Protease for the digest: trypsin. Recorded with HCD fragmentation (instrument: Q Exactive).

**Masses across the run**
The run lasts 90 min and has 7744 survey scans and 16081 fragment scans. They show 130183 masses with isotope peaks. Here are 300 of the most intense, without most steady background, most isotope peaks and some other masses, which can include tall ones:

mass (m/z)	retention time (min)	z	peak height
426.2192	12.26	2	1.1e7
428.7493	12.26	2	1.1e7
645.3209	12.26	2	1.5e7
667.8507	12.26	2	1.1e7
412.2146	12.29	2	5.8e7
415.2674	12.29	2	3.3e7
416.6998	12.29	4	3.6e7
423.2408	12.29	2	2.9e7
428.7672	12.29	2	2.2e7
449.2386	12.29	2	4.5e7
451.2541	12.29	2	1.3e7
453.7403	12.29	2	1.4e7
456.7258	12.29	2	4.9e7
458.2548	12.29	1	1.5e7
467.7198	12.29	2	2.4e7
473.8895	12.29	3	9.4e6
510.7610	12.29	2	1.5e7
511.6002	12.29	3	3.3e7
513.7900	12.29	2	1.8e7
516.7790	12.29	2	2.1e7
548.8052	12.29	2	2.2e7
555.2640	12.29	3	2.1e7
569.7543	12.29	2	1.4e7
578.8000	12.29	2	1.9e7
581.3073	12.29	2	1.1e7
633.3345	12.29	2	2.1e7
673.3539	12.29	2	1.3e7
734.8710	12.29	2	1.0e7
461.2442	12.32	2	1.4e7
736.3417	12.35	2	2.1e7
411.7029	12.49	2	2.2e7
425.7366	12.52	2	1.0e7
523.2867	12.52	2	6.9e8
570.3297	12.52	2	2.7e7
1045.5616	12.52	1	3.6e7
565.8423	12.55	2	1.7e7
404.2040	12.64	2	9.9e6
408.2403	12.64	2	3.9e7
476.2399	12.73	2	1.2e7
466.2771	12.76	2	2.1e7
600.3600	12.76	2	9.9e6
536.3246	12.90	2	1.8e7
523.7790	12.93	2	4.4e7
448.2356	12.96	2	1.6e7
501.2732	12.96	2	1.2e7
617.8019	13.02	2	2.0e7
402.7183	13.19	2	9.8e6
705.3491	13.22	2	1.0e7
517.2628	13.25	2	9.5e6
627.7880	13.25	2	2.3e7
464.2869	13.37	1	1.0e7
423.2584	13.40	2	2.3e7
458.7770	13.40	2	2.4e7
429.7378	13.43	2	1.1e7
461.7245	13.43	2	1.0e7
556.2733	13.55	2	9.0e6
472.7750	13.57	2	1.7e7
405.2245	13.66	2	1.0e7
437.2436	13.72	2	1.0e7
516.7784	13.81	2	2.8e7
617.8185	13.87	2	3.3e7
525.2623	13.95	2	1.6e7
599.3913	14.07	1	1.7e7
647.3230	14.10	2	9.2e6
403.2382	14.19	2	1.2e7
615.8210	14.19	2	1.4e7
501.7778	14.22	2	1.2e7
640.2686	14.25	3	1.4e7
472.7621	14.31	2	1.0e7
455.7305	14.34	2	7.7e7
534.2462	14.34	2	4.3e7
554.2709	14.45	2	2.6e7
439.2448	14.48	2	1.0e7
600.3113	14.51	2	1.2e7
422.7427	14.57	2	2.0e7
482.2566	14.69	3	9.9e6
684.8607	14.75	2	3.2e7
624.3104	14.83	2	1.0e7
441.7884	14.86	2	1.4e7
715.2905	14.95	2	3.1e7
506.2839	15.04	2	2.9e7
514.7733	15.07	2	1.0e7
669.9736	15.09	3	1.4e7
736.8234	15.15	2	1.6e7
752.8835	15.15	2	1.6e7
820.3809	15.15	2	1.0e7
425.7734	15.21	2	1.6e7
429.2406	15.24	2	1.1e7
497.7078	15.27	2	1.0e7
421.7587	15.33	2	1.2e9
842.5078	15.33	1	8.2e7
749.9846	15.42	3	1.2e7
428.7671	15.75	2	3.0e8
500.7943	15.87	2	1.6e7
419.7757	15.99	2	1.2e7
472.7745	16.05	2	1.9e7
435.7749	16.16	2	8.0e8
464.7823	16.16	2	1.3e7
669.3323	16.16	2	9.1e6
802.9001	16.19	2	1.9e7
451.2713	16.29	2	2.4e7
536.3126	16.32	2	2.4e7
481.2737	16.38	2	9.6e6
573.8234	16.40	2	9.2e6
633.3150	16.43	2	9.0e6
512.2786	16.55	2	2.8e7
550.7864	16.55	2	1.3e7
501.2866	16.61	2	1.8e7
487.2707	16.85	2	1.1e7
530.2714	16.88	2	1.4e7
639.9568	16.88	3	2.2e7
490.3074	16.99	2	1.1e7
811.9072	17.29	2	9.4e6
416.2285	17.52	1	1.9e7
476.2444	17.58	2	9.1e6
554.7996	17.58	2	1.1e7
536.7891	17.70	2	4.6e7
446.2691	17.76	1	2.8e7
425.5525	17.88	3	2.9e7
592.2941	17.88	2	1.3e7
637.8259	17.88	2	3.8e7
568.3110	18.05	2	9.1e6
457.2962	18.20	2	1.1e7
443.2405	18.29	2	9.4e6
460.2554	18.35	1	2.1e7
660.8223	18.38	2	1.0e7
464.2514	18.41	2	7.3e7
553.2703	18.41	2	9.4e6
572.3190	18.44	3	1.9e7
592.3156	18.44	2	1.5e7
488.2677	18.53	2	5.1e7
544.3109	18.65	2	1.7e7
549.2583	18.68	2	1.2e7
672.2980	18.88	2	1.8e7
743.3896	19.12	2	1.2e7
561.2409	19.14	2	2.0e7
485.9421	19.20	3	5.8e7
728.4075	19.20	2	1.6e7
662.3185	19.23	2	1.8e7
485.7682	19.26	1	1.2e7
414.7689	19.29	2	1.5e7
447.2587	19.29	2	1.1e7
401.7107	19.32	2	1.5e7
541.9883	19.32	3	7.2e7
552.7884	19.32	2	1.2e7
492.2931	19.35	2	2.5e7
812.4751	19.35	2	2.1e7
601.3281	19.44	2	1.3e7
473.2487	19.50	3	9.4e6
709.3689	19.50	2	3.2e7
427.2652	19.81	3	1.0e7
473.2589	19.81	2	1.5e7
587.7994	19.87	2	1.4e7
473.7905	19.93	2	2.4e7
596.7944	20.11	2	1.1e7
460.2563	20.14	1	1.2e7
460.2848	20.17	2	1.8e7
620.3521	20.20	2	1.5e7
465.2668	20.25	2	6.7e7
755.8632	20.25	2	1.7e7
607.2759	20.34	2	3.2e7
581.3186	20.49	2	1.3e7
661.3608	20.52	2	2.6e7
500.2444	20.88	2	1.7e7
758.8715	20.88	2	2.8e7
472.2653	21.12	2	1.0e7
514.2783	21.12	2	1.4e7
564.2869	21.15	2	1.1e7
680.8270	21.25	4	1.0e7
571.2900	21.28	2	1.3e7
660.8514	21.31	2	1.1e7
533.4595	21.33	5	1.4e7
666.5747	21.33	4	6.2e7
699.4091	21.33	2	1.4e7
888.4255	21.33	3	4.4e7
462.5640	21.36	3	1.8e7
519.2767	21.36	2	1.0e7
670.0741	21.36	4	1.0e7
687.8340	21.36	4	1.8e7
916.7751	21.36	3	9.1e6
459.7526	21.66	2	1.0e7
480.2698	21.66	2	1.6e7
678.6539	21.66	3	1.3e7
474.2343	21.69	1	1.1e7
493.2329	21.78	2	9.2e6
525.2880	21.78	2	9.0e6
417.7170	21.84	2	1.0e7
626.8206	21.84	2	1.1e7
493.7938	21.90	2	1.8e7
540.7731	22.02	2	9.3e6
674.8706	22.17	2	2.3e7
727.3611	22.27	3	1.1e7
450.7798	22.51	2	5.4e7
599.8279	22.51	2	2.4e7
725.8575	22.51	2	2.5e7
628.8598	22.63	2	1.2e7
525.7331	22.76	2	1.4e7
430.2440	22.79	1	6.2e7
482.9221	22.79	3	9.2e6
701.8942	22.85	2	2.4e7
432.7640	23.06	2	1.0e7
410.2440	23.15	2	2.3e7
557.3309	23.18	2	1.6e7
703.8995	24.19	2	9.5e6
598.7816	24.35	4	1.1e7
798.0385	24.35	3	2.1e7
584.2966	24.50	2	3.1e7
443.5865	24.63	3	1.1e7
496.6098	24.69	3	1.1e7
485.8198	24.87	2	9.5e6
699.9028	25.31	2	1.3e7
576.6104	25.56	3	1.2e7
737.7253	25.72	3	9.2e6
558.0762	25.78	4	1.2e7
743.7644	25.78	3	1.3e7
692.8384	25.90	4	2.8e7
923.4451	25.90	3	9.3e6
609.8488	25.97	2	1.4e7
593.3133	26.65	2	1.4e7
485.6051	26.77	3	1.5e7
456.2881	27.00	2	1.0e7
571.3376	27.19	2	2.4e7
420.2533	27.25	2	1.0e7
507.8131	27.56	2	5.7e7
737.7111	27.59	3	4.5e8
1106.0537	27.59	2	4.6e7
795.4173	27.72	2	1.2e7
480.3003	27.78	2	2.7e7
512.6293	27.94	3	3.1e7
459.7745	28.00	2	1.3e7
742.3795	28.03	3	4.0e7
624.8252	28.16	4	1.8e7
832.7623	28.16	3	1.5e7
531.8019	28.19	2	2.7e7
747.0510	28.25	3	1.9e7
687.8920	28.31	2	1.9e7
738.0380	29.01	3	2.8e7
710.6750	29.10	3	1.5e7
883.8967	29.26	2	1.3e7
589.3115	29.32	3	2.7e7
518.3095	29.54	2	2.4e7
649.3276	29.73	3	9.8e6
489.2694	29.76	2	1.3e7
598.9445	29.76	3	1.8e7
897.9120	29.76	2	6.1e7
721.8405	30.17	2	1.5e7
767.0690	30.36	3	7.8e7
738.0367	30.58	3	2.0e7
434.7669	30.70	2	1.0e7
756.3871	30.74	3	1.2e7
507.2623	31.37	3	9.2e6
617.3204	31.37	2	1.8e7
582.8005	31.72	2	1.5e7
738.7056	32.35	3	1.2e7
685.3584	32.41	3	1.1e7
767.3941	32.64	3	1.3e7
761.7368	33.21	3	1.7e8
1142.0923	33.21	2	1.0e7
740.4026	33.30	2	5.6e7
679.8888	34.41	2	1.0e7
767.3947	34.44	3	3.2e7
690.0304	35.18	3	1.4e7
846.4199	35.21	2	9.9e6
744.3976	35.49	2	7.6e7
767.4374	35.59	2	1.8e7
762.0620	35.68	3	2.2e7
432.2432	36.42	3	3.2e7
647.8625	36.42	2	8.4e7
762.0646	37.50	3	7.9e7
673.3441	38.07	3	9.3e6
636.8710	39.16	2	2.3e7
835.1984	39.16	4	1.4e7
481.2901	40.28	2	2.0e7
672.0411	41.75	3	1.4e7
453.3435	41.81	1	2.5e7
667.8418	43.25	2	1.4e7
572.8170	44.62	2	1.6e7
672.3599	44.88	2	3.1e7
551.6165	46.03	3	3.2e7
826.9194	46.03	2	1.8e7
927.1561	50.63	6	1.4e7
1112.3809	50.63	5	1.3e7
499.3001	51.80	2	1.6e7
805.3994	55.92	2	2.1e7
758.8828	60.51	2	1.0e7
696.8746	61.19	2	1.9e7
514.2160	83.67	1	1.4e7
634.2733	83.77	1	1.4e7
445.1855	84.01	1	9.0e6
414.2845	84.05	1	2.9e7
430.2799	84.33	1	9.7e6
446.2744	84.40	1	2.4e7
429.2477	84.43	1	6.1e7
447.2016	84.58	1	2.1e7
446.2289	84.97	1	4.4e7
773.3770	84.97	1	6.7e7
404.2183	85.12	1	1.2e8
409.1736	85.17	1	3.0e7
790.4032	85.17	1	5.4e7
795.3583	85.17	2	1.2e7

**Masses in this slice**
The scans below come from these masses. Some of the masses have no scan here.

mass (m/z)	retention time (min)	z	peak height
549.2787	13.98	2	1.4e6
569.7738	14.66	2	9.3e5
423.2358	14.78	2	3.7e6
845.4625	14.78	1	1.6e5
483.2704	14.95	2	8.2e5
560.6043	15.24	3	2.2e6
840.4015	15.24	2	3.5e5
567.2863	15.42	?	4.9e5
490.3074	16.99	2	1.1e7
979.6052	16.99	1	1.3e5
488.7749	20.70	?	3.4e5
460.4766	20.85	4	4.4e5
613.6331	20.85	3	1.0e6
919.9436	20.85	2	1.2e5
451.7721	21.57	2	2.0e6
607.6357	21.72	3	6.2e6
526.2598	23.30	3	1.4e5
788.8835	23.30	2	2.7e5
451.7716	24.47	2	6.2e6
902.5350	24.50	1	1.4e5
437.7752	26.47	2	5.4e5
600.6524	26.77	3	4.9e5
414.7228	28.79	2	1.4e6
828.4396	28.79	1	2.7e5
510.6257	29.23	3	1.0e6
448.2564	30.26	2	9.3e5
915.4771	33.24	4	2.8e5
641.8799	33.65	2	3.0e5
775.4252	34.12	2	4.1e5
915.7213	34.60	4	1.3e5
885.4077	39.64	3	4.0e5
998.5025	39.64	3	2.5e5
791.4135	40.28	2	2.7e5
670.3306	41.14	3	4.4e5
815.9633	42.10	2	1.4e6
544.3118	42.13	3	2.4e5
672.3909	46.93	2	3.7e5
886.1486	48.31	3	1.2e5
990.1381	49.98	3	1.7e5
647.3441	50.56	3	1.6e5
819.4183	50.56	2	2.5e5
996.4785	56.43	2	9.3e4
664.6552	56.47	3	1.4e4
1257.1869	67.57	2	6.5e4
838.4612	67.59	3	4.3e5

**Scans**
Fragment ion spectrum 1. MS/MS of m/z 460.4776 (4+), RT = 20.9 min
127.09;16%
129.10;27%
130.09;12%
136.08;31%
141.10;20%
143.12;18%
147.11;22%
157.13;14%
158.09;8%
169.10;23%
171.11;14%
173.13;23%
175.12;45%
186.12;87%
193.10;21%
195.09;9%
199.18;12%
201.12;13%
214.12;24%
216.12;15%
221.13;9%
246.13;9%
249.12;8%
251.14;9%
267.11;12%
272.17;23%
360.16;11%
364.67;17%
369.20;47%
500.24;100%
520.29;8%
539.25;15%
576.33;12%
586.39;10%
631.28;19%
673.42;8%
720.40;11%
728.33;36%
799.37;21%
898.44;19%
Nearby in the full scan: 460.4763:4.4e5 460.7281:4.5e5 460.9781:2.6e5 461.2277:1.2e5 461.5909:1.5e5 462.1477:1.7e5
Proposed peptides:
1. NVVASLHEFNPMMGHR (probable, 85%)
2. something else (outside chance, 15%)
Peak assignments:
- int(VA-CO), 143.12
- y1-NH3, 158.09
- int(VA), 171.11
- int(SL-CO), 173.13
- y1, 175.12
- a2, 186.12
- int(GH), 195.09
- int(SL), 201.12
- b2, 214.12
- int(HE), 267.11
- y6^2, 364.67
- y3, 369.20
- y4, 500.24
- y5, 631.28
- y6, 728.33

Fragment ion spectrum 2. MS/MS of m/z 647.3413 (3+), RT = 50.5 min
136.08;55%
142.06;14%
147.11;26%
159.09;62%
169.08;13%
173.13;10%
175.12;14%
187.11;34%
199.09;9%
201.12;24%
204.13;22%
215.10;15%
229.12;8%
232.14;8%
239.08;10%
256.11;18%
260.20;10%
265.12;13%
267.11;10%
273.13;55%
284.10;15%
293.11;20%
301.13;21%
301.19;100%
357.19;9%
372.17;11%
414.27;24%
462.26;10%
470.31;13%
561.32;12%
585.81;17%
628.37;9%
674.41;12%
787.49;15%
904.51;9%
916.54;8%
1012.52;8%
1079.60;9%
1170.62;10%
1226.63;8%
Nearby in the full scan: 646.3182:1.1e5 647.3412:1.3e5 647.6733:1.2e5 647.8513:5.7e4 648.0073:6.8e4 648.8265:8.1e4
Proposed peptides:
1. NWAVWLHEYLVDLPGK (secure, 99%)
Peak assignments:
- imm Y, 136.08
- y1, 147.11
- imm W, 159.09
- y2-NH3, 187.11
- int(DL-CO), 201.12
- y2, 204.13
- int(VD), 215.10
- int(DL), 229.12
- int(EY-CO), 265.12
- int(HE), 267.11
- a2, 273.13
- b2-NH3, 284.10
- int(EY), 293.11
- b2, 301.13
- y3, 301.19
- int(WAV), 357.19
- b3, 372.17
- y4, 414.27
- y10^2, 585.81
- y6, 628.37
- y8, 904.51
- y10, 1170.62

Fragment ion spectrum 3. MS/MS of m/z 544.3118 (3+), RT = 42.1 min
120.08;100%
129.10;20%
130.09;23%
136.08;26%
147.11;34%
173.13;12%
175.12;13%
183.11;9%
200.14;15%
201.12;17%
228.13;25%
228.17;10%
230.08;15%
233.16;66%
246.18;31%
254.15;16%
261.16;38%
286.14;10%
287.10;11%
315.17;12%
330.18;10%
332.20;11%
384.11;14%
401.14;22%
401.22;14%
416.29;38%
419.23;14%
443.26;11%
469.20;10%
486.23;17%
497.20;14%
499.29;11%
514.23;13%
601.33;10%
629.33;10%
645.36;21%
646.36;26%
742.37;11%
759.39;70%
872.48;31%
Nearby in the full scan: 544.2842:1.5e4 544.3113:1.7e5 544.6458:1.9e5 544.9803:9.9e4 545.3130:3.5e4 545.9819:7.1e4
Proposed peptides:
1. FLASLNILNNDGIVK (secure, 99%)
Peak assignments:
- imm F, 120.08
- y1-H2O, 129.10
- y1-NH3, 130.09
- y1, 147.11
- int(SL-CO), 173.13
- int(SL-H2O), 183.11
- int(LN-CO), 200.14
- int(SL), 201.12
- int(LN), 228.13
- y2-H2O, 228.17
- int(ND), 230.08
- a2, 233.16
- y2, 246.18
- b2, 261.16
- int(DGI), 286.14
- int(NDG), 287.10
- int(SLN), 315.17
- b3, 332.20
- int(NNDG), 401.14
- b4-H2O, 401.22
- y4, 416.29
- b4, 419.23
- b6-NH3, 629.33
- y6, 645.36
- b6, 646.36
- y7-NH3, 742.37
- y7, 759.39
- y8, 872.48

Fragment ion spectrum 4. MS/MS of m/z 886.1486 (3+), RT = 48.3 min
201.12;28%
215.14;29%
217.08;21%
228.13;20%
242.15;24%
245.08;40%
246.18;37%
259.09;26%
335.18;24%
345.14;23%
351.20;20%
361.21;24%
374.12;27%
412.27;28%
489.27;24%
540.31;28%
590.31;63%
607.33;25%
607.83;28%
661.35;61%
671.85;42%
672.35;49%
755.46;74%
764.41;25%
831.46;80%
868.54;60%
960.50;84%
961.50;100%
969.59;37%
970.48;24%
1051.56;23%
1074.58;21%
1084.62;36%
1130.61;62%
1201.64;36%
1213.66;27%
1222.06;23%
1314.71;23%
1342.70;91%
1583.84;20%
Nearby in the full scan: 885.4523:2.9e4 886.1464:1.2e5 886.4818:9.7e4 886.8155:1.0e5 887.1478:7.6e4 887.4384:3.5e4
Proposed peptides:
1. AAIRPFVLTDEELAGIEGLATQDVK (secure, 99%)
Peak assignments:
- int(LT), 215.14
- int(TD), 217.08
- int(LAG), 242.15
- int(DE), 245.08
- y2, 246.18
- int(EE), 259.09
- int(TQD), 345.14
- y3, 361.21
- int(DEE), 374.12
- b4, 412.27
- y4, 489.27
- y5, 590.31
- b11^2, 607.33
- b11^2 isotope, 607.83
- y6, 661.35
- b12^2, 671.85
- b12^2 isotope, 672.35
- b7, 755.46
- y8, 831.46
- b8, 868.54
- y9, 960.50
- y9 isotope, 961.50
- b9, 969.59
- b10, 1084.62
- y11, 1130.61
- y12, 1201.64
- b11, 1213.66
- a12, 1314.71
- b12, 1342.70
- b15, 1583.84

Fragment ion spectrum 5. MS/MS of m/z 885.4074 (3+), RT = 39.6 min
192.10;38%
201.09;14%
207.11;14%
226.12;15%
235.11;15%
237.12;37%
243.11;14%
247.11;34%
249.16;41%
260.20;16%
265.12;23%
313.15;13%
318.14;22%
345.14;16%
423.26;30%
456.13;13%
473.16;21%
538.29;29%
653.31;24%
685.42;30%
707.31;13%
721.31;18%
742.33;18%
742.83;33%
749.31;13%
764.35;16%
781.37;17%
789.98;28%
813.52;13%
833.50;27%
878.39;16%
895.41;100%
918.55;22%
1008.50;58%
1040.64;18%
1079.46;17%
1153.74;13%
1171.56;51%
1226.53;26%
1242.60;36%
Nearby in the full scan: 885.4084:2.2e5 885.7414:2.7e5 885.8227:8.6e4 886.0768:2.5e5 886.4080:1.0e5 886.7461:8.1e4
Proposed peptides:
1. YTAEQQKDDFWAYINQDDYLK (secure, 99%)
Peak assignments:
- int(AE), 201.09
- int(AY-CO), 207.11
- int(AY), 235.11
- a2, 237.12
- int(NQ), 243.11
- b2-H2O, 247.11
- y2, 260.20
- b2, 265.12
- b3-H2O, 318.14
- y3, 423.26
- int(NQDD), 473.16
- y4, 538.29
- y5, 653.31
- b6, 721.31
- b12^2, 742.33
- b12^2 isotope, 742.83
- y6-NH3, 764.35
- y6, 781.37
- y7-NH3, 878.39
- y7, 895.41
- y8, 1008.50
- b9, 1079.46
- y9, 1171.56
- b10, 1226.53
- y10, 1242.60

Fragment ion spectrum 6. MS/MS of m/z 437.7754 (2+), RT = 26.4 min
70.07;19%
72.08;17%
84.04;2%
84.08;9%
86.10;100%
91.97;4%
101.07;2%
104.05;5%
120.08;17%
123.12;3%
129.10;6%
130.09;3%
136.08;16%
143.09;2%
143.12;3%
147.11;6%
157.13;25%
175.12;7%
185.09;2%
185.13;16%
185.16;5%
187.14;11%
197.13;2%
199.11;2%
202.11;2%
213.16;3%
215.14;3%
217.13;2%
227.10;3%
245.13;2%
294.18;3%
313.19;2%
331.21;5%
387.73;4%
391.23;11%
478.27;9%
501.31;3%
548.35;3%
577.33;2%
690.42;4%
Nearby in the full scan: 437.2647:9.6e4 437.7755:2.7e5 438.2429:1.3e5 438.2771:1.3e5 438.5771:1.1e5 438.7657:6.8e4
Proposed peptides:
1. LALVSPFK (secure, 99%)
Peak assignments:
- imm P, 70.07
- imm V, 72.08
- imm K-NH3, 84.08
- imm L/I, 86.10
- imm F, 120.08
- y1-H2O, 129.10
- y1-NH3, 130.09
- y1, 147.11
- a2, 157.13
- int(SP), 185.09
- b2, 185.13
- int(LV-CO), 185.16
- int(LV), 213.16
- int(PF-CO), 217.13
- int(PF), 245.13
- y2, 294.18
- y3, 391.23
- y4, 478.27
- y5, 577.33
- y6, 690.42

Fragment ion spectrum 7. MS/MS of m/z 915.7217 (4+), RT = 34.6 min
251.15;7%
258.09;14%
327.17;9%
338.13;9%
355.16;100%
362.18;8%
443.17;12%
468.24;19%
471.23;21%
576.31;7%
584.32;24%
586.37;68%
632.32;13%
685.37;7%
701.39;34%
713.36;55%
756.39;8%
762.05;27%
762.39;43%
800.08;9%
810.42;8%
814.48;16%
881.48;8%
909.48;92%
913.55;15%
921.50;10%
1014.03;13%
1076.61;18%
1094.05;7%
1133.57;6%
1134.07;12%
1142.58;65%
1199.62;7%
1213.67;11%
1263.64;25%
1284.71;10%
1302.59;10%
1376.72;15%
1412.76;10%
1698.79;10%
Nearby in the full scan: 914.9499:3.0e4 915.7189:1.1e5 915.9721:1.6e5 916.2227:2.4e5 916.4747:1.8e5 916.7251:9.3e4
Proposed peptides:
1. SFVHLEPVPQELPC[Carbamidomethyl]GQTQTVQAHYVLN[Deamidated]GQILR (secure, 99%)
Peak assignments:
- int(HL), 251.15
- int(PC[Carbamidomethyl]), 258.09
- int(PQE), 355.16
- int(PC[Carbamidomethyl]GQ), 443.17
- int(PQEL), 468.24
- b4, 471.23
- b5, 584.32
- y5, 586.37
- b11^2, 632.32
- a6, 685.37
- y6, 701.39
- b6, 713.36
- y20^3, 762.05
- y20^3 isotope, 762.39
- b7, 810.42
- y7, 814.48
- a8, 881.48
- b8, 909.48
- y8, 913.55
- y16^2, 921.50
- y18^2, 1014.03
- y9, 1076.61
- y19^2, 1094.05
- y20-H2O^2, 1133.57
- y20-NH3^2, 1134.07
- y20^2, 1142.58
- y10, 1213.67
- b11, 1263.64
- y11, 1284.71
- b12, 1376.72
- y12, 1412.76

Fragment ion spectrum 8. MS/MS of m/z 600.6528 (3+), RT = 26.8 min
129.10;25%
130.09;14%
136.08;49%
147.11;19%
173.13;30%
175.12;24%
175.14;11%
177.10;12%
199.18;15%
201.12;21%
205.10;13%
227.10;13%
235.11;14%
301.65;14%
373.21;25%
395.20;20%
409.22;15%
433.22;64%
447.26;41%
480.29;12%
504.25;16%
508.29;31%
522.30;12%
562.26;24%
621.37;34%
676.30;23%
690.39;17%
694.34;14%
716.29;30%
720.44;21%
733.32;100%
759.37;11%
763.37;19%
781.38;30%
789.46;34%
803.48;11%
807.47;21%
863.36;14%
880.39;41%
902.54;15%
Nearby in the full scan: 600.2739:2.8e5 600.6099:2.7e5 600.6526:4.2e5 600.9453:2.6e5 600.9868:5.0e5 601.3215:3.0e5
Proposed peptides:
1. VTGHILVSLFGNEGNSR (secure, 99%)
Peak assignments:
- a2, 173.13
- y1, 175.12
- int(FG-CO), 177.10
- b2, 201.12
- int(FG), 205.10
- b4, 395.20
- int(TGHI), 409.22
- y4, 433.22
- a5, 480.29
- b5, 508.29
- y5, 562.26
- b6, 621.37
- y6, 676.30
- y7-NH3, 716.29
- b7, 720.44
- y7, 733.32
- b8-H2O, 789.46
- b8, 807.47
- y8-NH3, 863.36
- y8, 880.39
- b9-H2O, 902.54

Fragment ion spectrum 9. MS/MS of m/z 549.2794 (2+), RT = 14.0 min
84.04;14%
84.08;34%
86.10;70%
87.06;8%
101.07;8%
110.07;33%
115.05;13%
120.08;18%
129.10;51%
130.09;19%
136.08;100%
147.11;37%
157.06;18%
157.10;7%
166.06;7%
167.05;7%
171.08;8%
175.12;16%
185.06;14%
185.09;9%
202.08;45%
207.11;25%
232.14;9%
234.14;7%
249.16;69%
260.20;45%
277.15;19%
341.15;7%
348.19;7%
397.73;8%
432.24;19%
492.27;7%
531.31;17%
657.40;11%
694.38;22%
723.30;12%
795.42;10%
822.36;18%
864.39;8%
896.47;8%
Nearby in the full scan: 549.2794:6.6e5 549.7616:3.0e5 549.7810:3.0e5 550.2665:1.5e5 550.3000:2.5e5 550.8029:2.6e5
Proposed peptides:
1. SNTTYVGDLK (secure, 99%)
Peak assignments:
- imm K-NH3, 84.08
- imm L/I, 86.10
- imm N, 87.06
- y1-H2O, 129.10
- y1-NH3, 130.09
- imm Y, 136.08
- y1, 147.11
- int(VG), 157.10
- b2-NH3, 185.06
- b2, 202.08
- y2, 260.20
- y4, 432.24
- y5, 531.31
- y6, 694.38
- y7, 795.42
- y8, 896.47

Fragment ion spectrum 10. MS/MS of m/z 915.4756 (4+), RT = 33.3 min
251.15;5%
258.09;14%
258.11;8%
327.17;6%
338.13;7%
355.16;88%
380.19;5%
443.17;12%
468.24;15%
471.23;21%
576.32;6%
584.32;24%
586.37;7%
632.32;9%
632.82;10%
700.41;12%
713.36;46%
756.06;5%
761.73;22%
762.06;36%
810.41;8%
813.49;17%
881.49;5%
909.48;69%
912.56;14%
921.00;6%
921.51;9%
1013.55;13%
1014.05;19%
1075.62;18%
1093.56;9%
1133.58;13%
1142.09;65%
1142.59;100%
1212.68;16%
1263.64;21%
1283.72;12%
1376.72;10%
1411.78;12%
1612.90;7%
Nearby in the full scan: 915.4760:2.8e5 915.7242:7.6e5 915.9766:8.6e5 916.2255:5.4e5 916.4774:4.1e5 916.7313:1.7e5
Relative to scan 7, the neutral mass is about 0.98 Da lighter. Recurring here: scan 7's b5, b6, b7, b8, b11, b11^2, b12 and y5. Shifted by that mass: that scan's y6 to 700.41, y7 to 813.49, y8 to 912.56, y9 to 1075.62, y10 to 1212.68.
Proposed peptides:
1. SFVHLEPVPQELPC[Carbamidomethyl]GQTQTVQAHYVLNGQILR (secure, 99%)
Peak assignments:
- int(HL), 251.15
- int(PC[Carbamidomethyl]), 258.09
- int(QE), 258.11
- int(PQE), 355.16
- int(HLE), 380.19
- int(PC[Carbamidomethyl]GQ), 443.17
- int(PQEL), 468.24
- b4, 471.23
- b5, 584.32
- y5, 586.37
- b11^2, 632.32
- b11^2 isotope, 632.82
- y6, 700.41
- b6, 713.36
- y20^3, 761.73
- y20^3 isotope, 762.06
- b7, 810.41
- y7, 813.49
- a8, 881.49
- b8, 909.48
- y8, 912.56
- y16^2, 921.00
- y16^2 isotope, 921.51
- y18^2, 1013.55
- y18^2 isotope, 1014.05
- y9, 1075.62
- y19^2, 1093.56
- y20-NH3^2, 1133.58
- y20^2, 1142.09
- y20^2 isotope, 1142.59
- y10, 1212.68
- b11, 1263.64
- y11, 1283.72
- b12, 1376.72
- y12, 1411.78

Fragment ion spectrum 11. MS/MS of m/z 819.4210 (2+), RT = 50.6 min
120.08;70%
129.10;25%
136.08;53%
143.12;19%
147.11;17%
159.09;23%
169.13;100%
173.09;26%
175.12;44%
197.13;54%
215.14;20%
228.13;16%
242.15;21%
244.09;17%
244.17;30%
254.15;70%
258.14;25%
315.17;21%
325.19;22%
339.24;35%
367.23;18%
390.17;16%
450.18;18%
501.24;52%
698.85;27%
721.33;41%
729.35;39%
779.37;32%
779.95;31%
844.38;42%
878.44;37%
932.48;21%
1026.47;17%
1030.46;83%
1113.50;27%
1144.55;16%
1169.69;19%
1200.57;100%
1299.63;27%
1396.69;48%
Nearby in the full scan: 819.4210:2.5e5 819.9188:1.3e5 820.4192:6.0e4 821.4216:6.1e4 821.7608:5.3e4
Proposed peptides:
1. AGLPVGLWDLDYYR (secure, 99%)
Peak assignments:
- imm Y, 136.08
- imm W, 159.09
- y1, 175.12
- b3, 242.15
- int(PVG), 254.15
- int(GLPV), 367.23
- y3, 501.24
- y11^2, 698.85
- y5, 729.35
- y6, 844.38
- y7, 1030.46
- y9, 1200.57
- y10, 1299.63
- y11, 1396.69

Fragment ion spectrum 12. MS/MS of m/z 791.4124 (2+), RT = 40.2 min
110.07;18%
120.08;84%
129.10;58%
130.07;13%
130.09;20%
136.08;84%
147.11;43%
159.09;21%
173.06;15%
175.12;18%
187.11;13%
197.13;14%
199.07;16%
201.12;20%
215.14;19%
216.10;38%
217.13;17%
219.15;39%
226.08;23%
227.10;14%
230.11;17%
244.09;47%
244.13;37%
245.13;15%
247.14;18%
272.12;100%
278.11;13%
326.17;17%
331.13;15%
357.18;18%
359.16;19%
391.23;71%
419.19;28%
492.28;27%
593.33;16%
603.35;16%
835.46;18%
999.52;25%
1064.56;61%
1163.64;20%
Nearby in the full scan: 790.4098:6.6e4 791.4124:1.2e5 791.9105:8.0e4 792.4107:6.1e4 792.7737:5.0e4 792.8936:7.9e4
Proposed peptides: unassigned

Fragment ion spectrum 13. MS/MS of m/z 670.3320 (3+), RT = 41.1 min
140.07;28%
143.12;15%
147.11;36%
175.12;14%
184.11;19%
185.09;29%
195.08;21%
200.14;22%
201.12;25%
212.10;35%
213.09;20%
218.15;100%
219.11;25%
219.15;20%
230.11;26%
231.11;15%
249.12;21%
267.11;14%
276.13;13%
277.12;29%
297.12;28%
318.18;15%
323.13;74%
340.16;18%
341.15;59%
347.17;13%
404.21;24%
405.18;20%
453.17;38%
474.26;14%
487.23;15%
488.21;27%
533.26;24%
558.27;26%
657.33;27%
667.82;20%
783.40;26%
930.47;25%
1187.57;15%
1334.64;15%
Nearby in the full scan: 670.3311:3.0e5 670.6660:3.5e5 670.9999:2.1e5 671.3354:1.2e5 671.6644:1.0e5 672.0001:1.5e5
Proposed peptides:
1. QTQFAVFEQFIHEADAK (secure, 99%)
Peak assignments:
- y1, 147.11
- y2-H2O, 200.14
- y2-NH3, 201.12
- b2-H2O, 212.10
- b2-NH3, 213.09
- y2, 218.15
- int(FA), 219.11
- b2, 230.11
- int(FE-CO), 249.12
- int(HE), 267.11
- int(QF), 276.13
- int(FE), 277.12
- int(FAV), 318.18
- b3-H2O, 340.16
- b3-NH3, 341.15
- int(QFA), 347.17
- y4, 404.21
- int(FEQ), 405.18
- int(HEAD), 453.17
- b4-H2O, 487.23
- b4-NH3, 488.21
- y5, 533.26
- b5-H2O, 558.27
- b6-H2O, 657.33
- y11^2, 667.82
- y7, 783.40
- y8, 930.47
- y10, 1187.57
- y11, 1334.64

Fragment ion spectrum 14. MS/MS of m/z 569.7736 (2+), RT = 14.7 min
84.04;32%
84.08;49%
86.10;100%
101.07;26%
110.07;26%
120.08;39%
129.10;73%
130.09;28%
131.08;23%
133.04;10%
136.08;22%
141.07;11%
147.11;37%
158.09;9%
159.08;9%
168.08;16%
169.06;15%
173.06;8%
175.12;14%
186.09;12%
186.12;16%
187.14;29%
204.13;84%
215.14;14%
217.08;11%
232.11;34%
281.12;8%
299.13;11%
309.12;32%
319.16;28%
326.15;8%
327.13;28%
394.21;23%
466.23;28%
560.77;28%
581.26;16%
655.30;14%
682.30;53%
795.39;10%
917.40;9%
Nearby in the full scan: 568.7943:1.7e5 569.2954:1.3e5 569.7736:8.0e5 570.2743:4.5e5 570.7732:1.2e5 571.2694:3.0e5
Proposed peptides:
1. QGGTITDFDGK (secure, 99%)
Peak assignments:
- imm Q-NH3, 84.04
- imm K-NH3, 84.08
- imm L/I, 86.10
- a1, 101.07
- imm F, 120.08
- y1-H2O, 129.10
- y1-NH3, 130.09
- int(GT-CO), 131.08
- int(GT-H2O), 141.07
- y1, 147.11
- a2, 158.09
- int(GT), 159.08
- b2-H2O, 168.08
- b2-NH3, 169.06
- int(DG), 173.06
- b2, 186.09
- y2-H2O, 186.12
- int(TI-CO), 187.14
- y2, 204.13
- int(TI), 215.14
- int(TD), 217.08
- y3, 319.16
- b4-H2O, 326.15
- b4-NH3, 327.13
- y4, 466.23
- precursor-H2O^2, 560.77
- y5, 581.26
- b7-H2O, 655.30
- y6, 682.30
- y7, 795.39
- b9-H2O, 917.40

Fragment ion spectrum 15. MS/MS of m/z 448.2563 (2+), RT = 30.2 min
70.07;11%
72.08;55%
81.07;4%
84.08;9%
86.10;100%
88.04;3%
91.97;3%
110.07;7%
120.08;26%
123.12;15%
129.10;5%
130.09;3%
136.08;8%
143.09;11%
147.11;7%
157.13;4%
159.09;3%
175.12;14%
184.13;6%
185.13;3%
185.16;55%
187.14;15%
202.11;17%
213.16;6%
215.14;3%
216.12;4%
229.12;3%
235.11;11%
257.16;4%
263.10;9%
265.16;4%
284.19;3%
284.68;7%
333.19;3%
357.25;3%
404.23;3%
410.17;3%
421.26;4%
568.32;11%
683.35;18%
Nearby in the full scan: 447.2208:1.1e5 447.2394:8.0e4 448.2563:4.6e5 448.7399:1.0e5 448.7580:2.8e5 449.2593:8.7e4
Proposed peptides:
1. VIDFFVR (probable, 95%)
Peak assignments:
- imm V, 72.08
- imm L/I, 86.10
- imm D, 88.04
- imm F, 120.08
- y1, 175.12
- a2, 185.16
- b2, 213.16
- int(ID), 229.12
- int(DF-CO), 235.11
- y2-NH3, 257.16
- int(DF), 263.10
- y3-NH3, 404.23
- int(DFF), 410.17
- y3, 421.26
- y4, 568.32
- y5, 683.35

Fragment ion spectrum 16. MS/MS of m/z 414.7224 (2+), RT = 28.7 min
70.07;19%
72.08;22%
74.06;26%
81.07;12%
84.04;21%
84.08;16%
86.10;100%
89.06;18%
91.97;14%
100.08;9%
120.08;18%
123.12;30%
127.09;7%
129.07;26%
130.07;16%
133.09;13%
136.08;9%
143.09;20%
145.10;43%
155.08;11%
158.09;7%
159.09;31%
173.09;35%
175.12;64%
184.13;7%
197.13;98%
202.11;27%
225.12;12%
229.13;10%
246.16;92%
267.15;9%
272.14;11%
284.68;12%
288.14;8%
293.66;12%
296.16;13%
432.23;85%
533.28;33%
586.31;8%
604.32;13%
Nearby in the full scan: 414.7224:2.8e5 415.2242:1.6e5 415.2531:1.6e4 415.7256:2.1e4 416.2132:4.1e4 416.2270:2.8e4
Proposed peptides:
1. [Gln->pyro-Glu]-QIATWAR (secure, 99%)
Peak assignments:
- imm T, 74.06
- a1, 84.04
- imm L/I, 86.10
- int(AT-CO), 145.10
- int(AT-H2O), 155.08
- y1-NH3, 158.09
- imm W, 159.09
- int(AT), 173.09
- y1, 175.12
- a2, 197.13
- b2, 225.12
- y2-NH3, 229.13
- y2, 246.16
- y4^2, 267.15
- int(TW), 288.14
- y5-H2O^2, 293.66
- b3, 296.16
- y3, 432.23
- y4, 533.28
- y5-H2O, 586.31
- y5, 604.32

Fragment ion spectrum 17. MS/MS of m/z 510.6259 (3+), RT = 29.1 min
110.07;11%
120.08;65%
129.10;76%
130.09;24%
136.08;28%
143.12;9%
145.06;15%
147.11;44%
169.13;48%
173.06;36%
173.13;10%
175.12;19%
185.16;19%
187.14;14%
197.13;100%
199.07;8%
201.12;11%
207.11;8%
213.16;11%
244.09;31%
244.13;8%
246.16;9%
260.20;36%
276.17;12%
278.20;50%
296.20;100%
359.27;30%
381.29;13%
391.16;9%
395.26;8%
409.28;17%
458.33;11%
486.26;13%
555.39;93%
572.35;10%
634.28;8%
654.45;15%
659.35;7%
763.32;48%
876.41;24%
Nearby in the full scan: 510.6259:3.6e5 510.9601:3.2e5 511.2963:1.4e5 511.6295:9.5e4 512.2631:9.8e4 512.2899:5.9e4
Proposed peptides:
1. DGAFKDEIVPVVIK (secure, 99%)
Peak assignments:
- imm F, 120.08
- y1-H2O, 129.10
- y1-NH3, 130.09
- a2, 145.06
- y1, 147.11
- int(VP-CO), 169.13
- b2, 173.06
- int(IV-CO), 185.16
- int(VP), 197.13
- int(IV), 213.16
- b3, 244.09
- int(KD), 244.13
- y2, 260.20
- int(FK), 276.17
- y5^2, 278.20
- int(VPV), 296.20
- y3, 359.27
- b4, 391.16
- int(VPVV), 395.26
- int(IVPV), 409.28
- y4, 458.33
- int(KDEI), 486.26
- y5, 555.39
- b6, 634.28
- y6, 654.45
- b7, 763.32
- b8, 876.41

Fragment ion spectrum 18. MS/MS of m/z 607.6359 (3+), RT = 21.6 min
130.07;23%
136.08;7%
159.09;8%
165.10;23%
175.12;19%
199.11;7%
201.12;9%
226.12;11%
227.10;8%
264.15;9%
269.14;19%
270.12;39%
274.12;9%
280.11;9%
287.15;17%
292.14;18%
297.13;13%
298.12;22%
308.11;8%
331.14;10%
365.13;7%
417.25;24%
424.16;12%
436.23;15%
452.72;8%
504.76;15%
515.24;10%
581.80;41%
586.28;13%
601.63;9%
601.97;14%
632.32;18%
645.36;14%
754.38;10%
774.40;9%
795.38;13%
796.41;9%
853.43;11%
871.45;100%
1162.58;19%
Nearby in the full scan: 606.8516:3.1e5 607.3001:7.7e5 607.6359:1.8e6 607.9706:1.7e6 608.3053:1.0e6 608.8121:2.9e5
Proposed peptides:
1. QWGSVTPGHPELDLER (secure, 99%)
Peak assignments:
- imm W, 159.09
- y1, 175.12
- int(TP), 199.11
- int(VT), 201.12
- int(PE), 227.10
- a2, 287.15
- int(PGH), 292.14
- b2-H2O, 297.13
- b2-NH3, 298.12
- y3, 417.25
- y7^2, 436.23
- y8^2, 504.76
- y10^2, 581.80
- precursor-H2O^3, 601.63
- precursor-NH3^3, 601.97
- y11^2, 632.32
- y5, 645.36
- y6, 774.40
- b8-H2O, 795.38
- y7-H2O, 853.43
- y7, 871.45
- y10, 1162.58

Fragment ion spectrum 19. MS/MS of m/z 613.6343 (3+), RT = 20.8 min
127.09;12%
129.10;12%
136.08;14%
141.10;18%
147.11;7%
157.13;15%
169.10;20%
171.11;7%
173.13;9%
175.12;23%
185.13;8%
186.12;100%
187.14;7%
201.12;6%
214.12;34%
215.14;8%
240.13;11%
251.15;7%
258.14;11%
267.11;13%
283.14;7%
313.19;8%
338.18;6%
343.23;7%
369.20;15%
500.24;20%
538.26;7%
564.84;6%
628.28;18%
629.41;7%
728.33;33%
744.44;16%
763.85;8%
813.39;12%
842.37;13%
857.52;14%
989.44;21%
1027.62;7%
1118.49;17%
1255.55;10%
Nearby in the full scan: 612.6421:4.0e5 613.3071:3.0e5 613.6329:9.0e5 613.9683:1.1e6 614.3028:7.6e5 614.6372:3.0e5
Same neutral mass as scan 1, at another charge and at about the same time. Shared peaks include scan 1's b2, y1, y3, y4 and y6.
Proposed peptides:
1. NVVASLHEFNPMMGHR (secure, 99%)
Peak assignments:
- int(VA), 171.11
- int(SL-CO), 173.13
- y1, 175.12
- a2, 186.12
- int(SL), 201.12
- b2, 214.12
- int(VAS-H2O), 240.13
- int(LH), 251.15
- int(VAS), 258.14
- int(HE), 267.11
- b3, 313.19
- int(SLH), 338.18
- y3, 369.20
- y4, 500.24
- y10^2, 628.28
- y6, 728.33
- y13^2, 763.85
- y14^2, 813.39
- y7, 842.37
- y8, 989.44
- y9, 1118.49
- y10, 1255.55

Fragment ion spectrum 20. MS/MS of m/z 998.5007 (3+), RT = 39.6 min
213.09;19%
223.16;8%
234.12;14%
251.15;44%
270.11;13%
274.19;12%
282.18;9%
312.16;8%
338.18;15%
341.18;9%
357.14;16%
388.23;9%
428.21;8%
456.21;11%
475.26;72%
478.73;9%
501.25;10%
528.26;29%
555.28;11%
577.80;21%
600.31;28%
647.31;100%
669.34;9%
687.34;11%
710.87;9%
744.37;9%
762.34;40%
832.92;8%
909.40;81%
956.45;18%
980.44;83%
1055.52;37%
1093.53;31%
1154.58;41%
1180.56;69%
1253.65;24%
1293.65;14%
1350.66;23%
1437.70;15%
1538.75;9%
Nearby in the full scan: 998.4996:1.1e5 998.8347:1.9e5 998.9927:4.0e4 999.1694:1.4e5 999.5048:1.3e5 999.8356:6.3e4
Proposed peptides:
1. LHSYVSGPDVVVTTTSGISLAFDGDSNVR (secure, 99%)
Peak assignments:
- int(PD), 213.09
- a2, 223.16
- b2, 251.15
- int(GPD), 270.11
- y2, 274.19
- int(PDV), 312.16
- b3, 338.18
- int(VSGP), 341.18
- int(SGPD), 357.14
- y3, 388.23
- y4, 475.26
- b9^2, 478.73
- b4, 501.25
- b10^2, 528.26
- b11^2, 577.80
- b5, 600.31
- y6, 647.31
- b6-H2O, 669.34
- b6, 687.34
- b7, 744.37
- y7, 762.34
- y8, 909.40
- b9, 956.45
- y9, 980.44
- b10, 1055.52
- y10, 1093.53
- b11, 1154.58
- y11, 1180.56
- b12, 1253.65
- y12, 1293.65
- y13, 1350.66
- y14, 1437.70
- y15, 1538.75

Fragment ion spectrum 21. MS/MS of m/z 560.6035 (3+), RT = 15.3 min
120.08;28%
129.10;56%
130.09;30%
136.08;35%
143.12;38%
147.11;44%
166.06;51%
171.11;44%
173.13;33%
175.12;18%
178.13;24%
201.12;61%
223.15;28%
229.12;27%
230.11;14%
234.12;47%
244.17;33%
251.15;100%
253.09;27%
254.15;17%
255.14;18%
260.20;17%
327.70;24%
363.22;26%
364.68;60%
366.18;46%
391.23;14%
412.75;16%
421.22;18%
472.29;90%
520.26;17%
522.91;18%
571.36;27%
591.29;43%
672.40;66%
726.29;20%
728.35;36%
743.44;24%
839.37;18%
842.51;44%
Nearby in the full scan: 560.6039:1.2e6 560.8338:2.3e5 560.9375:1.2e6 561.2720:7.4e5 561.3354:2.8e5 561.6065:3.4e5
Proposed peptides:
1. LHDIMNDIHANC[Carbamidomethyl]VK (secure, 99%)
Peak assignments:
- y1-H2O, 129.10
- y1-NH3, 130.09
- y1, 147.11
- a2, 223.15
- b2, 251.15
- y6^2, 364.68
- b3, 366.18
- y7^2, 421.22
- y4, 520.26
- y13^3, 522.91
- y5, 591.29
- y6, 728.35
- b7, 839.37

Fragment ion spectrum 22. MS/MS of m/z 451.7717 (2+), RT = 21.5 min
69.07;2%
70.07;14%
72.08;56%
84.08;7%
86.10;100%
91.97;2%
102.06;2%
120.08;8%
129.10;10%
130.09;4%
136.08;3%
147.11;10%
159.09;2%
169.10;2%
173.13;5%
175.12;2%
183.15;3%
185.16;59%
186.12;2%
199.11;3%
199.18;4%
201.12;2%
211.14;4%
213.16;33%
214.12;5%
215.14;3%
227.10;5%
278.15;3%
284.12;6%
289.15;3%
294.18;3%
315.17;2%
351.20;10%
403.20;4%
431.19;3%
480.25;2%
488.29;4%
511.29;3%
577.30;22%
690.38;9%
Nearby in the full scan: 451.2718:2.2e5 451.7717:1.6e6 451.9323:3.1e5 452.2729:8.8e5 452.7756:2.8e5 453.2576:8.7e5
Proposed peptides:
1. VIIPEGFK (secure, 99%)
Peak assignments:
- imm P, 70.07
- imm V, 72.08
- imm K-NH3, 84.08
- imm L/I, 86.10
- imm E, 102.06
- imm F, 120.08
- y1-H2O, 129.10
- y1-NH3, 130.09
- y1, 147.11
- int(IP-CO), 183.15
- a2, 185.16
- int(PE-CO), 199.11
- int(IP), 211.14
- b2, 213.16
- int(PE), 227.10
- int(PEG), 284.12
- y5^2, 289.15
- y2, 294.18
- y3, 351.20
- int(PEGF), 431.19
- y4, 480.25
- y5, 577.30
- y6, 690.38

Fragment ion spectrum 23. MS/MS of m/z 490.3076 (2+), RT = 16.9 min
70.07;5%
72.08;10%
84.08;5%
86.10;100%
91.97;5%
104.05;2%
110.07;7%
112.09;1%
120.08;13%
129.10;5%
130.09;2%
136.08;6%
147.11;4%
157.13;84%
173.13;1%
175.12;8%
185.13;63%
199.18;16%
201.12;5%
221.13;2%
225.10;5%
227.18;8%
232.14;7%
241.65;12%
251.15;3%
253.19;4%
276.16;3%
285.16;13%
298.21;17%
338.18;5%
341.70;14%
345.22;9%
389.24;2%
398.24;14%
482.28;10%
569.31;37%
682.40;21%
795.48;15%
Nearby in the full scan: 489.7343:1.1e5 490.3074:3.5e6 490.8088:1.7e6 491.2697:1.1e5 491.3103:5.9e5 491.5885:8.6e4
Proposed peptides:
1. AILLSHLGR (secure, 99%)
Peak assignments:
- imm L/I, 86.10
- imm H, 110.07
- imm R-NH3, 112.09
- a2, 157.13
- int(LS-CO), 173.13
- y1, 175.12
- b2, 185.13
- int(IL-CO), 199.18
- int(LS), 201.12
- int(SH), 225.10
- int(IL), 227.18
- y2, 232.14
- y4^2, 241.65
- int(HL), 251.15
- y5-H2O^2, 276.16
- y5^2, 285.16
- b3, 298.21
- int(LSH), 338.18
- y6^2, 341.70
- y3, 345.22
- y7-H2O^2, 389.24
- y7^2, 398.24
- y4, 482.28
- y5, 569.31
- y6, 682.40
- y7, 795.48

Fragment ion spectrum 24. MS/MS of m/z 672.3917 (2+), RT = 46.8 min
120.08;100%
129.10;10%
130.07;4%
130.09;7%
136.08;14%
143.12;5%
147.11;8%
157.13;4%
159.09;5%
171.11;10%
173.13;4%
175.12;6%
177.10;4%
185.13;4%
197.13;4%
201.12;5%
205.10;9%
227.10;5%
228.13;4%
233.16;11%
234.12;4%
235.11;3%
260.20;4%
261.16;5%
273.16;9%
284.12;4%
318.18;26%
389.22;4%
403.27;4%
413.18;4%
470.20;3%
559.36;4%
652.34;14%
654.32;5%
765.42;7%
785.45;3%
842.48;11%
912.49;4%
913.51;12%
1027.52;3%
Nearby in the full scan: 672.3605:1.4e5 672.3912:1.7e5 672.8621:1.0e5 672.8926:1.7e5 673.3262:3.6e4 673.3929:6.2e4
Proposed peptides:
1. IGFLAGPEWIIK (secure, 99%)
Peak assignments:
- imm F, 120.08
- y1-H2O, 129.10
- y1-NH3, 130.09
- a2, 143.12
- y1, 147.11
- int(LA-CO), 157.13
- imm W, 159.09
- b2, 171.11
- int(GF-CO), 177.10
- int(LA), 185.13
- int(GF), 205.10
- int(PE), 227.10
- int(FL-CO), 233.16
- y2, 260.20
- int(FL), 261.16
- int(GPE), 284.12
- b3, 318.18
- int(GFLA), 389.22
- int(PEW), 413.18
- int(GPEW), 470.20
- y4, 559.36
- y6, 785.45
- y7, 842.48
- y8, 913.51

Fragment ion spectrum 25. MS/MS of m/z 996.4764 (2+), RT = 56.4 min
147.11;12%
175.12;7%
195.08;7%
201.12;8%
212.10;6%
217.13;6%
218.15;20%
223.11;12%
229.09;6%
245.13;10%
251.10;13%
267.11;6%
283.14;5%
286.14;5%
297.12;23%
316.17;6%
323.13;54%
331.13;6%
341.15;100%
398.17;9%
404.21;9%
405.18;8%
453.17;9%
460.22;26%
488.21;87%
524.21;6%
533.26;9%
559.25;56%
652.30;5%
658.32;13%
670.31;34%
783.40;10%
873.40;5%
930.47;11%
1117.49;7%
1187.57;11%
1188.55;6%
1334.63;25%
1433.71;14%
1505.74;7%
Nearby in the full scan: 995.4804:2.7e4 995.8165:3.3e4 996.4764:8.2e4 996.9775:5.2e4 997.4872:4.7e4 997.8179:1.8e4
Compared with scan 13, this peptide measures about 17.04 Da lighter. Recurring here: that scan's y1, y2, y4, y5, y7, y8, y10 and y11.
Proposed peptides:
1. [Gln->pyro-Glu]-QTQFAVFEQFIHEADAK (secure, 99%)
Peak assignments:
- y1, 147.11
- b2-H2O, 195.08
- y2-NH3, 201.12
- y2, 218.15
- int(HE), 267.11
- b3-H2O, 323.13
- b3, 341.15
- y4, 404.21
- int(FEQ), 405.18
- int(HEAD), 453.17
- a4, 460.22
- b4, 488.21
- y5, 533.26
- b5, 559.25
- y6-H2O, 652.30
- b6, 658.32
- y6, 670.31
- y7, 783.40
- y8, 930.47
- y10, 1187.57
- y11, 1334.63
- y12, 1433.71

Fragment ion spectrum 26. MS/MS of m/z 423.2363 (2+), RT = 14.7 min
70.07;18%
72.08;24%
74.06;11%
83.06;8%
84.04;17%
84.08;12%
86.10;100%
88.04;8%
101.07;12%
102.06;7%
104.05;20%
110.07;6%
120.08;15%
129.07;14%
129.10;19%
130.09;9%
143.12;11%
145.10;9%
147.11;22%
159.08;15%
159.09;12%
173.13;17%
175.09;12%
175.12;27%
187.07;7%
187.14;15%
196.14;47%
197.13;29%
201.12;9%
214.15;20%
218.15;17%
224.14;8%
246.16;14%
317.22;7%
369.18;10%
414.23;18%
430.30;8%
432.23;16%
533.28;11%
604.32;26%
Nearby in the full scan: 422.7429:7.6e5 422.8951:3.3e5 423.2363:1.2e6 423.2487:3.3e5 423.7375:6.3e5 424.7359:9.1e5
Against scan 16, this peptide measures about 17.03 Da heavier. Recurring here: scan 16's y1, y2, y3, y4 and y5.
Proposed peptides:
1. QIATWAR (secure, 99%)
Peak assignments:
- imm T, 74.06
- imm Q-NH3, 84.04
- imm L/I, 86.10
- a1, 101.07
- imm W, 159.09
- y1, 175.12
- a2, 214.15
- b2-H2O, 224.14
- y2, 246.16
- b4, 414.23
- y3, 432.23
- y4, 533.28
- y5, 604.32

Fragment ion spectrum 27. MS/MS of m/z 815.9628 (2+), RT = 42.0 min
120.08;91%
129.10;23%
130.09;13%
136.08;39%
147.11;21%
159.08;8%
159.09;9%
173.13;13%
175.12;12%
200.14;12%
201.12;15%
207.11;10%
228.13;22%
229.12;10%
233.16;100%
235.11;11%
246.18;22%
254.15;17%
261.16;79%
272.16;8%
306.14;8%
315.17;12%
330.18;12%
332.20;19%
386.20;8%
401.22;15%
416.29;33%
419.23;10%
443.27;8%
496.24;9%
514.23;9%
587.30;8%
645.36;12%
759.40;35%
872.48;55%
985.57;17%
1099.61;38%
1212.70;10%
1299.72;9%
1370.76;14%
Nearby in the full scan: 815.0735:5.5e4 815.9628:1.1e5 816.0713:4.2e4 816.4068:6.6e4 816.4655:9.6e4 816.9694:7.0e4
Same neutral mass as scan 3, at another charge and at about the same time. The peaks in common include scan 3's b3, b4, y1, y2, y4, y6, y7 and y8.
Proposed peptides:
1. FLASLNILNNDGIVK (secure, 99%)
Peak assignments:
- imm F, 120.08
- y1-H2O, 129.10
- y1-NH3, 130.09
- y1, 147.11
- int(AS), 159.08
- int(SL-CO), 173.13
- int(LN-CO), 200.14
- int(SL), 201.12
- int(LN), 228.13
- a2, 233.16
- y2, 246.18
- int(LAS-H2O), 254.15
- b2, 261.16
- int(LAS), 272.16
- int(SLN), 315.17
- b3, 332.20
- int(ASLN), 386.20
- b4-H2O, 401.22
- y4, 416.29
- b4, 419.23
- y6, 645.36
- y7, 759.40
- y8, 872.48
- y9, 985.57
- y10, 1099.61
- y11, 1212.70
- y12, 1299.72
- y13, 1370.76

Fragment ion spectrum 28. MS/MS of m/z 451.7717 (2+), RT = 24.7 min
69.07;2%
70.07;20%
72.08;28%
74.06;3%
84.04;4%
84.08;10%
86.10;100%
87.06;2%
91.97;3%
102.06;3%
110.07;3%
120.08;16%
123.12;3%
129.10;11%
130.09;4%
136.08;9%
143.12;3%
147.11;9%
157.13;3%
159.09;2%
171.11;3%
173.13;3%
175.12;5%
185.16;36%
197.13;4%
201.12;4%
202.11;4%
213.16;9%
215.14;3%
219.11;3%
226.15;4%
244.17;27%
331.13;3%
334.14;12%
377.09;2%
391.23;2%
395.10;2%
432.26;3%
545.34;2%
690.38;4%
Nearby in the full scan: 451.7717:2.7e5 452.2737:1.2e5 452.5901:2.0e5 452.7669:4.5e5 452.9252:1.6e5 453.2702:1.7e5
Proposed peptides:
1. IVAFDIPK (probable, 90%)
Peak assignments:
- imm P, 70.07
- imm V, 72.08
- imm K-NH3, 84.08
- imm L/I, 86.10
- imm F, 120.08
- y1-H2O, 129.10
- y1-NH3, 130.09
- int(VA-CO), 143.12
- y1, 147.11
- int(VA), 171.11
- a2, 185.16
- b2, 213.16
- int(AF), 219.11
- y2-H2O, 226.15
- y2, 244.17
- int(AFD), 334.14
- y6, 690.38

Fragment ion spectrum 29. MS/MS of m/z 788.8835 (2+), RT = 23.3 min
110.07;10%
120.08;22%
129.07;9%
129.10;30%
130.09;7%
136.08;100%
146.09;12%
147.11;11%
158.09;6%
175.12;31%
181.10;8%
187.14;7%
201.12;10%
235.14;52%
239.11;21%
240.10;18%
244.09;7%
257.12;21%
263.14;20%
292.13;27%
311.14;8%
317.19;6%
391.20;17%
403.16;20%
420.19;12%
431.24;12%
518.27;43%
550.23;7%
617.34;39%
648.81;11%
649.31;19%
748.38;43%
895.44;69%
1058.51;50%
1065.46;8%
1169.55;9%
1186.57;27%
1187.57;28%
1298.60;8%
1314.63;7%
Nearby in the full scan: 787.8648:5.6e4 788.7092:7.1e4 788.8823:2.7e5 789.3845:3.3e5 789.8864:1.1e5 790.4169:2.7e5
Proposed peptides:
1. VYQQYFMVSNAAR (secure, 99%)
Peak assignments:
- imm F, 120.08
- imm Y, 136.08
- y1-NH3, 158.09
- y1, 175.12
- a2, 235.14
- int(QQ), 257.12
- b2, 263.14
- int(YQ), 292.13
- int(YF), 311.14
- y3, 317.19
- b3, 391.20
- int(YQQ), 420.19
- y4, 431.24
- y5, 518.27
- y6, 617.34
- y11-H2O^2, 648.81
- y7, 748.38
- y8, 895.44
- y9, 1058.51
- y10-NH3, 1169.55
- y10, 1186.57
- y10 isotope, 1187.57
- y11, 1314.63

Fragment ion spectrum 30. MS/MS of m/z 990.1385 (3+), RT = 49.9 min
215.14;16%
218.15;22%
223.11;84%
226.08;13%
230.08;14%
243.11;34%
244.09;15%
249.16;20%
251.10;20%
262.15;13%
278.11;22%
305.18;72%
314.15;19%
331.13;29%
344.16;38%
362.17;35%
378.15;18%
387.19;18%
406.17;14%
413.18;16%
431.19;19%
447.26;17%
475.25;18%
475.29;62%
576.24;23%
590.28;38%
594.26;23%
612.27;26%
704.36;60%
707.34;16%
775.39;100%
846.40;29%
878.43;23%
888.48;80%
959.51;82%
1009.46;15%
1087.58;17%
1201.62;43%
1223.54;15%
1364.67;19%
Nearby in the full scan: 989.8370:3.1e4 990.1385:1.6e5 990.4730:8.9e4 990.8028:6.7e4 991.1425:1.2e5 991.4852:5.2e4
Proposed peptides:
1. SYPTYLDGAQYMTLYNQALANDGLSAK (probable, 90%)
Peak assignments:
- int(TL), 215.14
- y2, 218.15
- a2, 223.11
- int(ND), 230.08
- int(NQ), 243.11
- int(DGA), 244.09
- b2, 251.10
- int(YN), 278.11
- y3, 305.18
- int(NQA), 314.15
- int(YPT-H2O), 344.16
- int(YPT), 362.17
- int(YNQ), 406.17
- b4-H2O, 431.19
- int(PTYL), 475.25
- y5, 475.29
- b5-H2O, 594.26
- b5, 612.27
- y7, 704.36
- b6-H2O, 707.34
- y8, 775.39
- y9, 888.48
- y10, 959.51
- y11, 1087.58
- y12, 1201.62
- y13, 1364.67

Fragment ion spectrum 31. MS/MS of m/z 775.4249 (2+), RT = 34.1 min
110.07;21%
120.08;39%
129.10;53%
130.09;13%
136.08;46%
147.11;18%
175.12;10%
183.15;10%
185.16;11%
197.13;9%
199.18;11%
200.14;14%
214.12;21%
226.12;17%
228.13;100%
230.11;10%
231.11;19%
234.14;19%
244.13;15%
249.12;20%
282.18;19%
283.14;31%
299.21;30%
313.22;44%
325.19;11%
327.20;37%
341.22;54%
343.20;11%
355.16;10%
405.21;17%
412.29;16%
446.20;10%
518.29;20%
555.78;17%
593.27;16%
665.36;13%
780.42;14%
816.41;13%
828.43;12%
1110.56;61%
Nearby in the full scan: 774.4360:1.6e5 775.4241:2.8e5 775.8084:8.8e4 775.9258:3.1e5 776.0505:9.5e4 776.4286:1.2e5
Proposed peptides:
1. GGLIVPGQYFIGNSK (secure, 99%)
Peak assignments:
- imm F, 120.08
- y1-H2O, 129.10
- y1-NH3, 130.09
- imm Y, 136.08
- y1, 147.11
- int(VP), 197.13
- a3, 200.14
- b3, 228.13
- y2, 234.14
- int(PGQ), 283.14
- a4, 313.22
- b4, 341.22
- y4, 405.21
- int(PGQY), 446.20
- y5, 518.29
- y10^2, 555.78
- int(PGQYF), 593.27
- y6, 665.36
- y7, 828.43
- y10, 1110.56

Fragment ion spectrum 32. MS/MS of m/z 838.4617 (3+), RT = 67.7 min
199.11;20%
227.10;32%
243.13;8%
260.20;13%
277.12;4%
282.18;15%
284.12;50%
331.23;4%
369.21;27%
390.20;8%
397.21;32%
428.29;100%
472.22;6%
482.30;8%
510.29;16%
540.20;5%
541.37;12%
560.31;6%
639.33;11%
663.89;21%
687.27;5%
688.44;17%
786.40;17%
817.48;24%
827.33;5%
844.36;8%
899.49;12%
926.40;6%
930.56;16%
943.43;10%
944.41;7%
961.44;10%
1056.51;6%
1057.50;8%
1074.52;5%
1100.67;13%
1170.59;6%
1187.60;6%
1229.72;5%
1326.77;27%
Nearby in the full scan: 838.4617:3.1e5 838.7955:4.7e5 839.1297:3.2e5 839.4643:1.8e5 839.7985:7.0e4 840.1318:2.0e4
Proposed peptides:
1. AAEGNNFGTVLIPEGLIEFIPAIK (secure, 99%)
Peak assignments:
- int(PE-CO), 199.11
- int(PE), 227.10
- int(IE), 243.13
- y2, 260.20
- int(EF), 277.12
- int(IPA), 282.18
- int(PEG), 284.12
- y3, 331.23
- int(IEF), 390.20
- int(IPEG), 397.21
- y4, 428.29
- int(PEGLI), 510.29
- b6-NH3, 540.20
- y5, 541.37
- int(PEGLIE), 639.33
- y12^2, 663.89
- b7-NH3, 687.27
- y6, 688.44
- y7, 817.48
- b9-H2O, 844.36
- y8, 930.56
- b10-H2O, 943.43
- b10-NH3, 944.41
- b10, 961.44
- b11-H2O, 1056.51
- b11-NH3, 1057.50
- b11, 1074.52
- y10, 1100.67
- b12-NH3, 1170.59
- b12, 1187.60
- y11, 1229.72
- y12, 1326.77

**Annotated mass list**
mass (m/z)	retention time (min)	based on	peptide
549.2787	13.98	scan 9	SNTTYVGDLK
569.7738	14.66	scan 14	QGGTITDFDGK
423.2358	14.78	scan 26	QIATWAR
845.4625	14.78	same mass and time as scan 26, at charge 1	QIATWAR
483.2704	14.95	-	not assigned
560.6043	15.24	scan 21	LHDIMNDIHANC[Carbamidomethyl]VK
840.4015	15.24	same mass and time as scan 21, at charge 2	LHDIMNDIHANC[Carbamidomethyl]VK
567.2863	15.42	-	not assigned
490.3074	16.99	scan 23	AILLSHLGR
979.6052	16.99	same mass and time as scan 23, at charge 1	AILLSHLGR
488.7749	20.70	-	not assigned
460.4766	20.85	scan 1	NVVASLHEFNPMMGHR
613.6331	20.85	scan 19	NVVASLHEFNPMMGHR
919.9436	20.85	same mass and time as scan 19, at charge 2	NVVASLHEFNPMMGHR
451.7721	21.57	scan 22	VIIPEGFK
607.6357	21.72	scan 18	QWGSVTPGHPELDLER
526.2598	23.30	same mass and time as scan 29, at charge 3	VYQQYFMVSNAAR
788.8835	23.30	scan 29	VYQQYFMVSNAAR
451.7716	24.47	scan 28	IVAFDIPK
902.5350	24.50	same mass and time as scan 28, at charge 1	IVAFDIPK
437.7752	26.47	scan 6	LALVSPFK
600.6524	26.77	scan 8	VTGHILVSLFGNEGNSR
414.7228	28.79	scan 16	[Gln->pyro-Glu]-QIATWAR
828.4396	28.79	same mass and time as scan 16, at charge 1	[Gln->pyro-Glu]-QIATWAR
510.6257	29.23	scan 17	DGAFKDEIVPVVIK
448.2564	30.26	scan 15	VIDFFVR
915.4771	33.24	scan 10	SFVHLEPVPQELPC[Carbamidomethyl]GQTQTVQAHYVLNGQILR
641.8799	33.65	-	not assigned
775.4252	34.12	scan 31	GGLIVPGQYFIGNSK
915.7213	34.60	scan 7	SFVHLEPVPQELPC[Carbamidomethyl]GQTQTVQAHYVLN[Deamidated]GQILR
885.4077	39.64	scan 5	YTAEQQKDDFWAYINQDDYLK
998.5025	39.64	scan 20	LHSYVSGPDVVVTTTSGISLAFDGDSNVR
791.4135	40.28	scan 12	not assigned
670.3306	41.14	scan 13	QTQFAVFEQFIHEADAK
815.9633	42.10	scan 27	FLASLNILNNDGIVK
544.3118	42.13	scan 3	FLASLNILNNDGIVK
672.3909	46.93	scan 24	IGFLAGPEWIIK
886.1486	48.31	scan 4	AAIRPFVLTDEELAGIEGLATQDVK
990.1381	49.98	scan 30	SYPTYLDGAQYMTLYNQALANDGLSAK
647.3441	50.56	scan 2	NWAVWLHEYLVDLPGK
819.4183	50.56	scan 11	AGLPVGLWDLDYYR
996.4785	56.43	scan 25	[Gln->pyro-Glu]-QTQFAVFEQFIHEADAK
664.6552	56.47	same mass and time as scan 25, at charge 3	[Gln->pyro-Glu]-QTQFAVFEQFIHEADAK
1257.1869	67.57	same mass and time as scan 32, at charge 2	AAEGNNFGTVLIPEGLIEFIPAIK
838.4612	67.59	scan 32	AAEGNNFGTVLIPEGLIEFIPAIK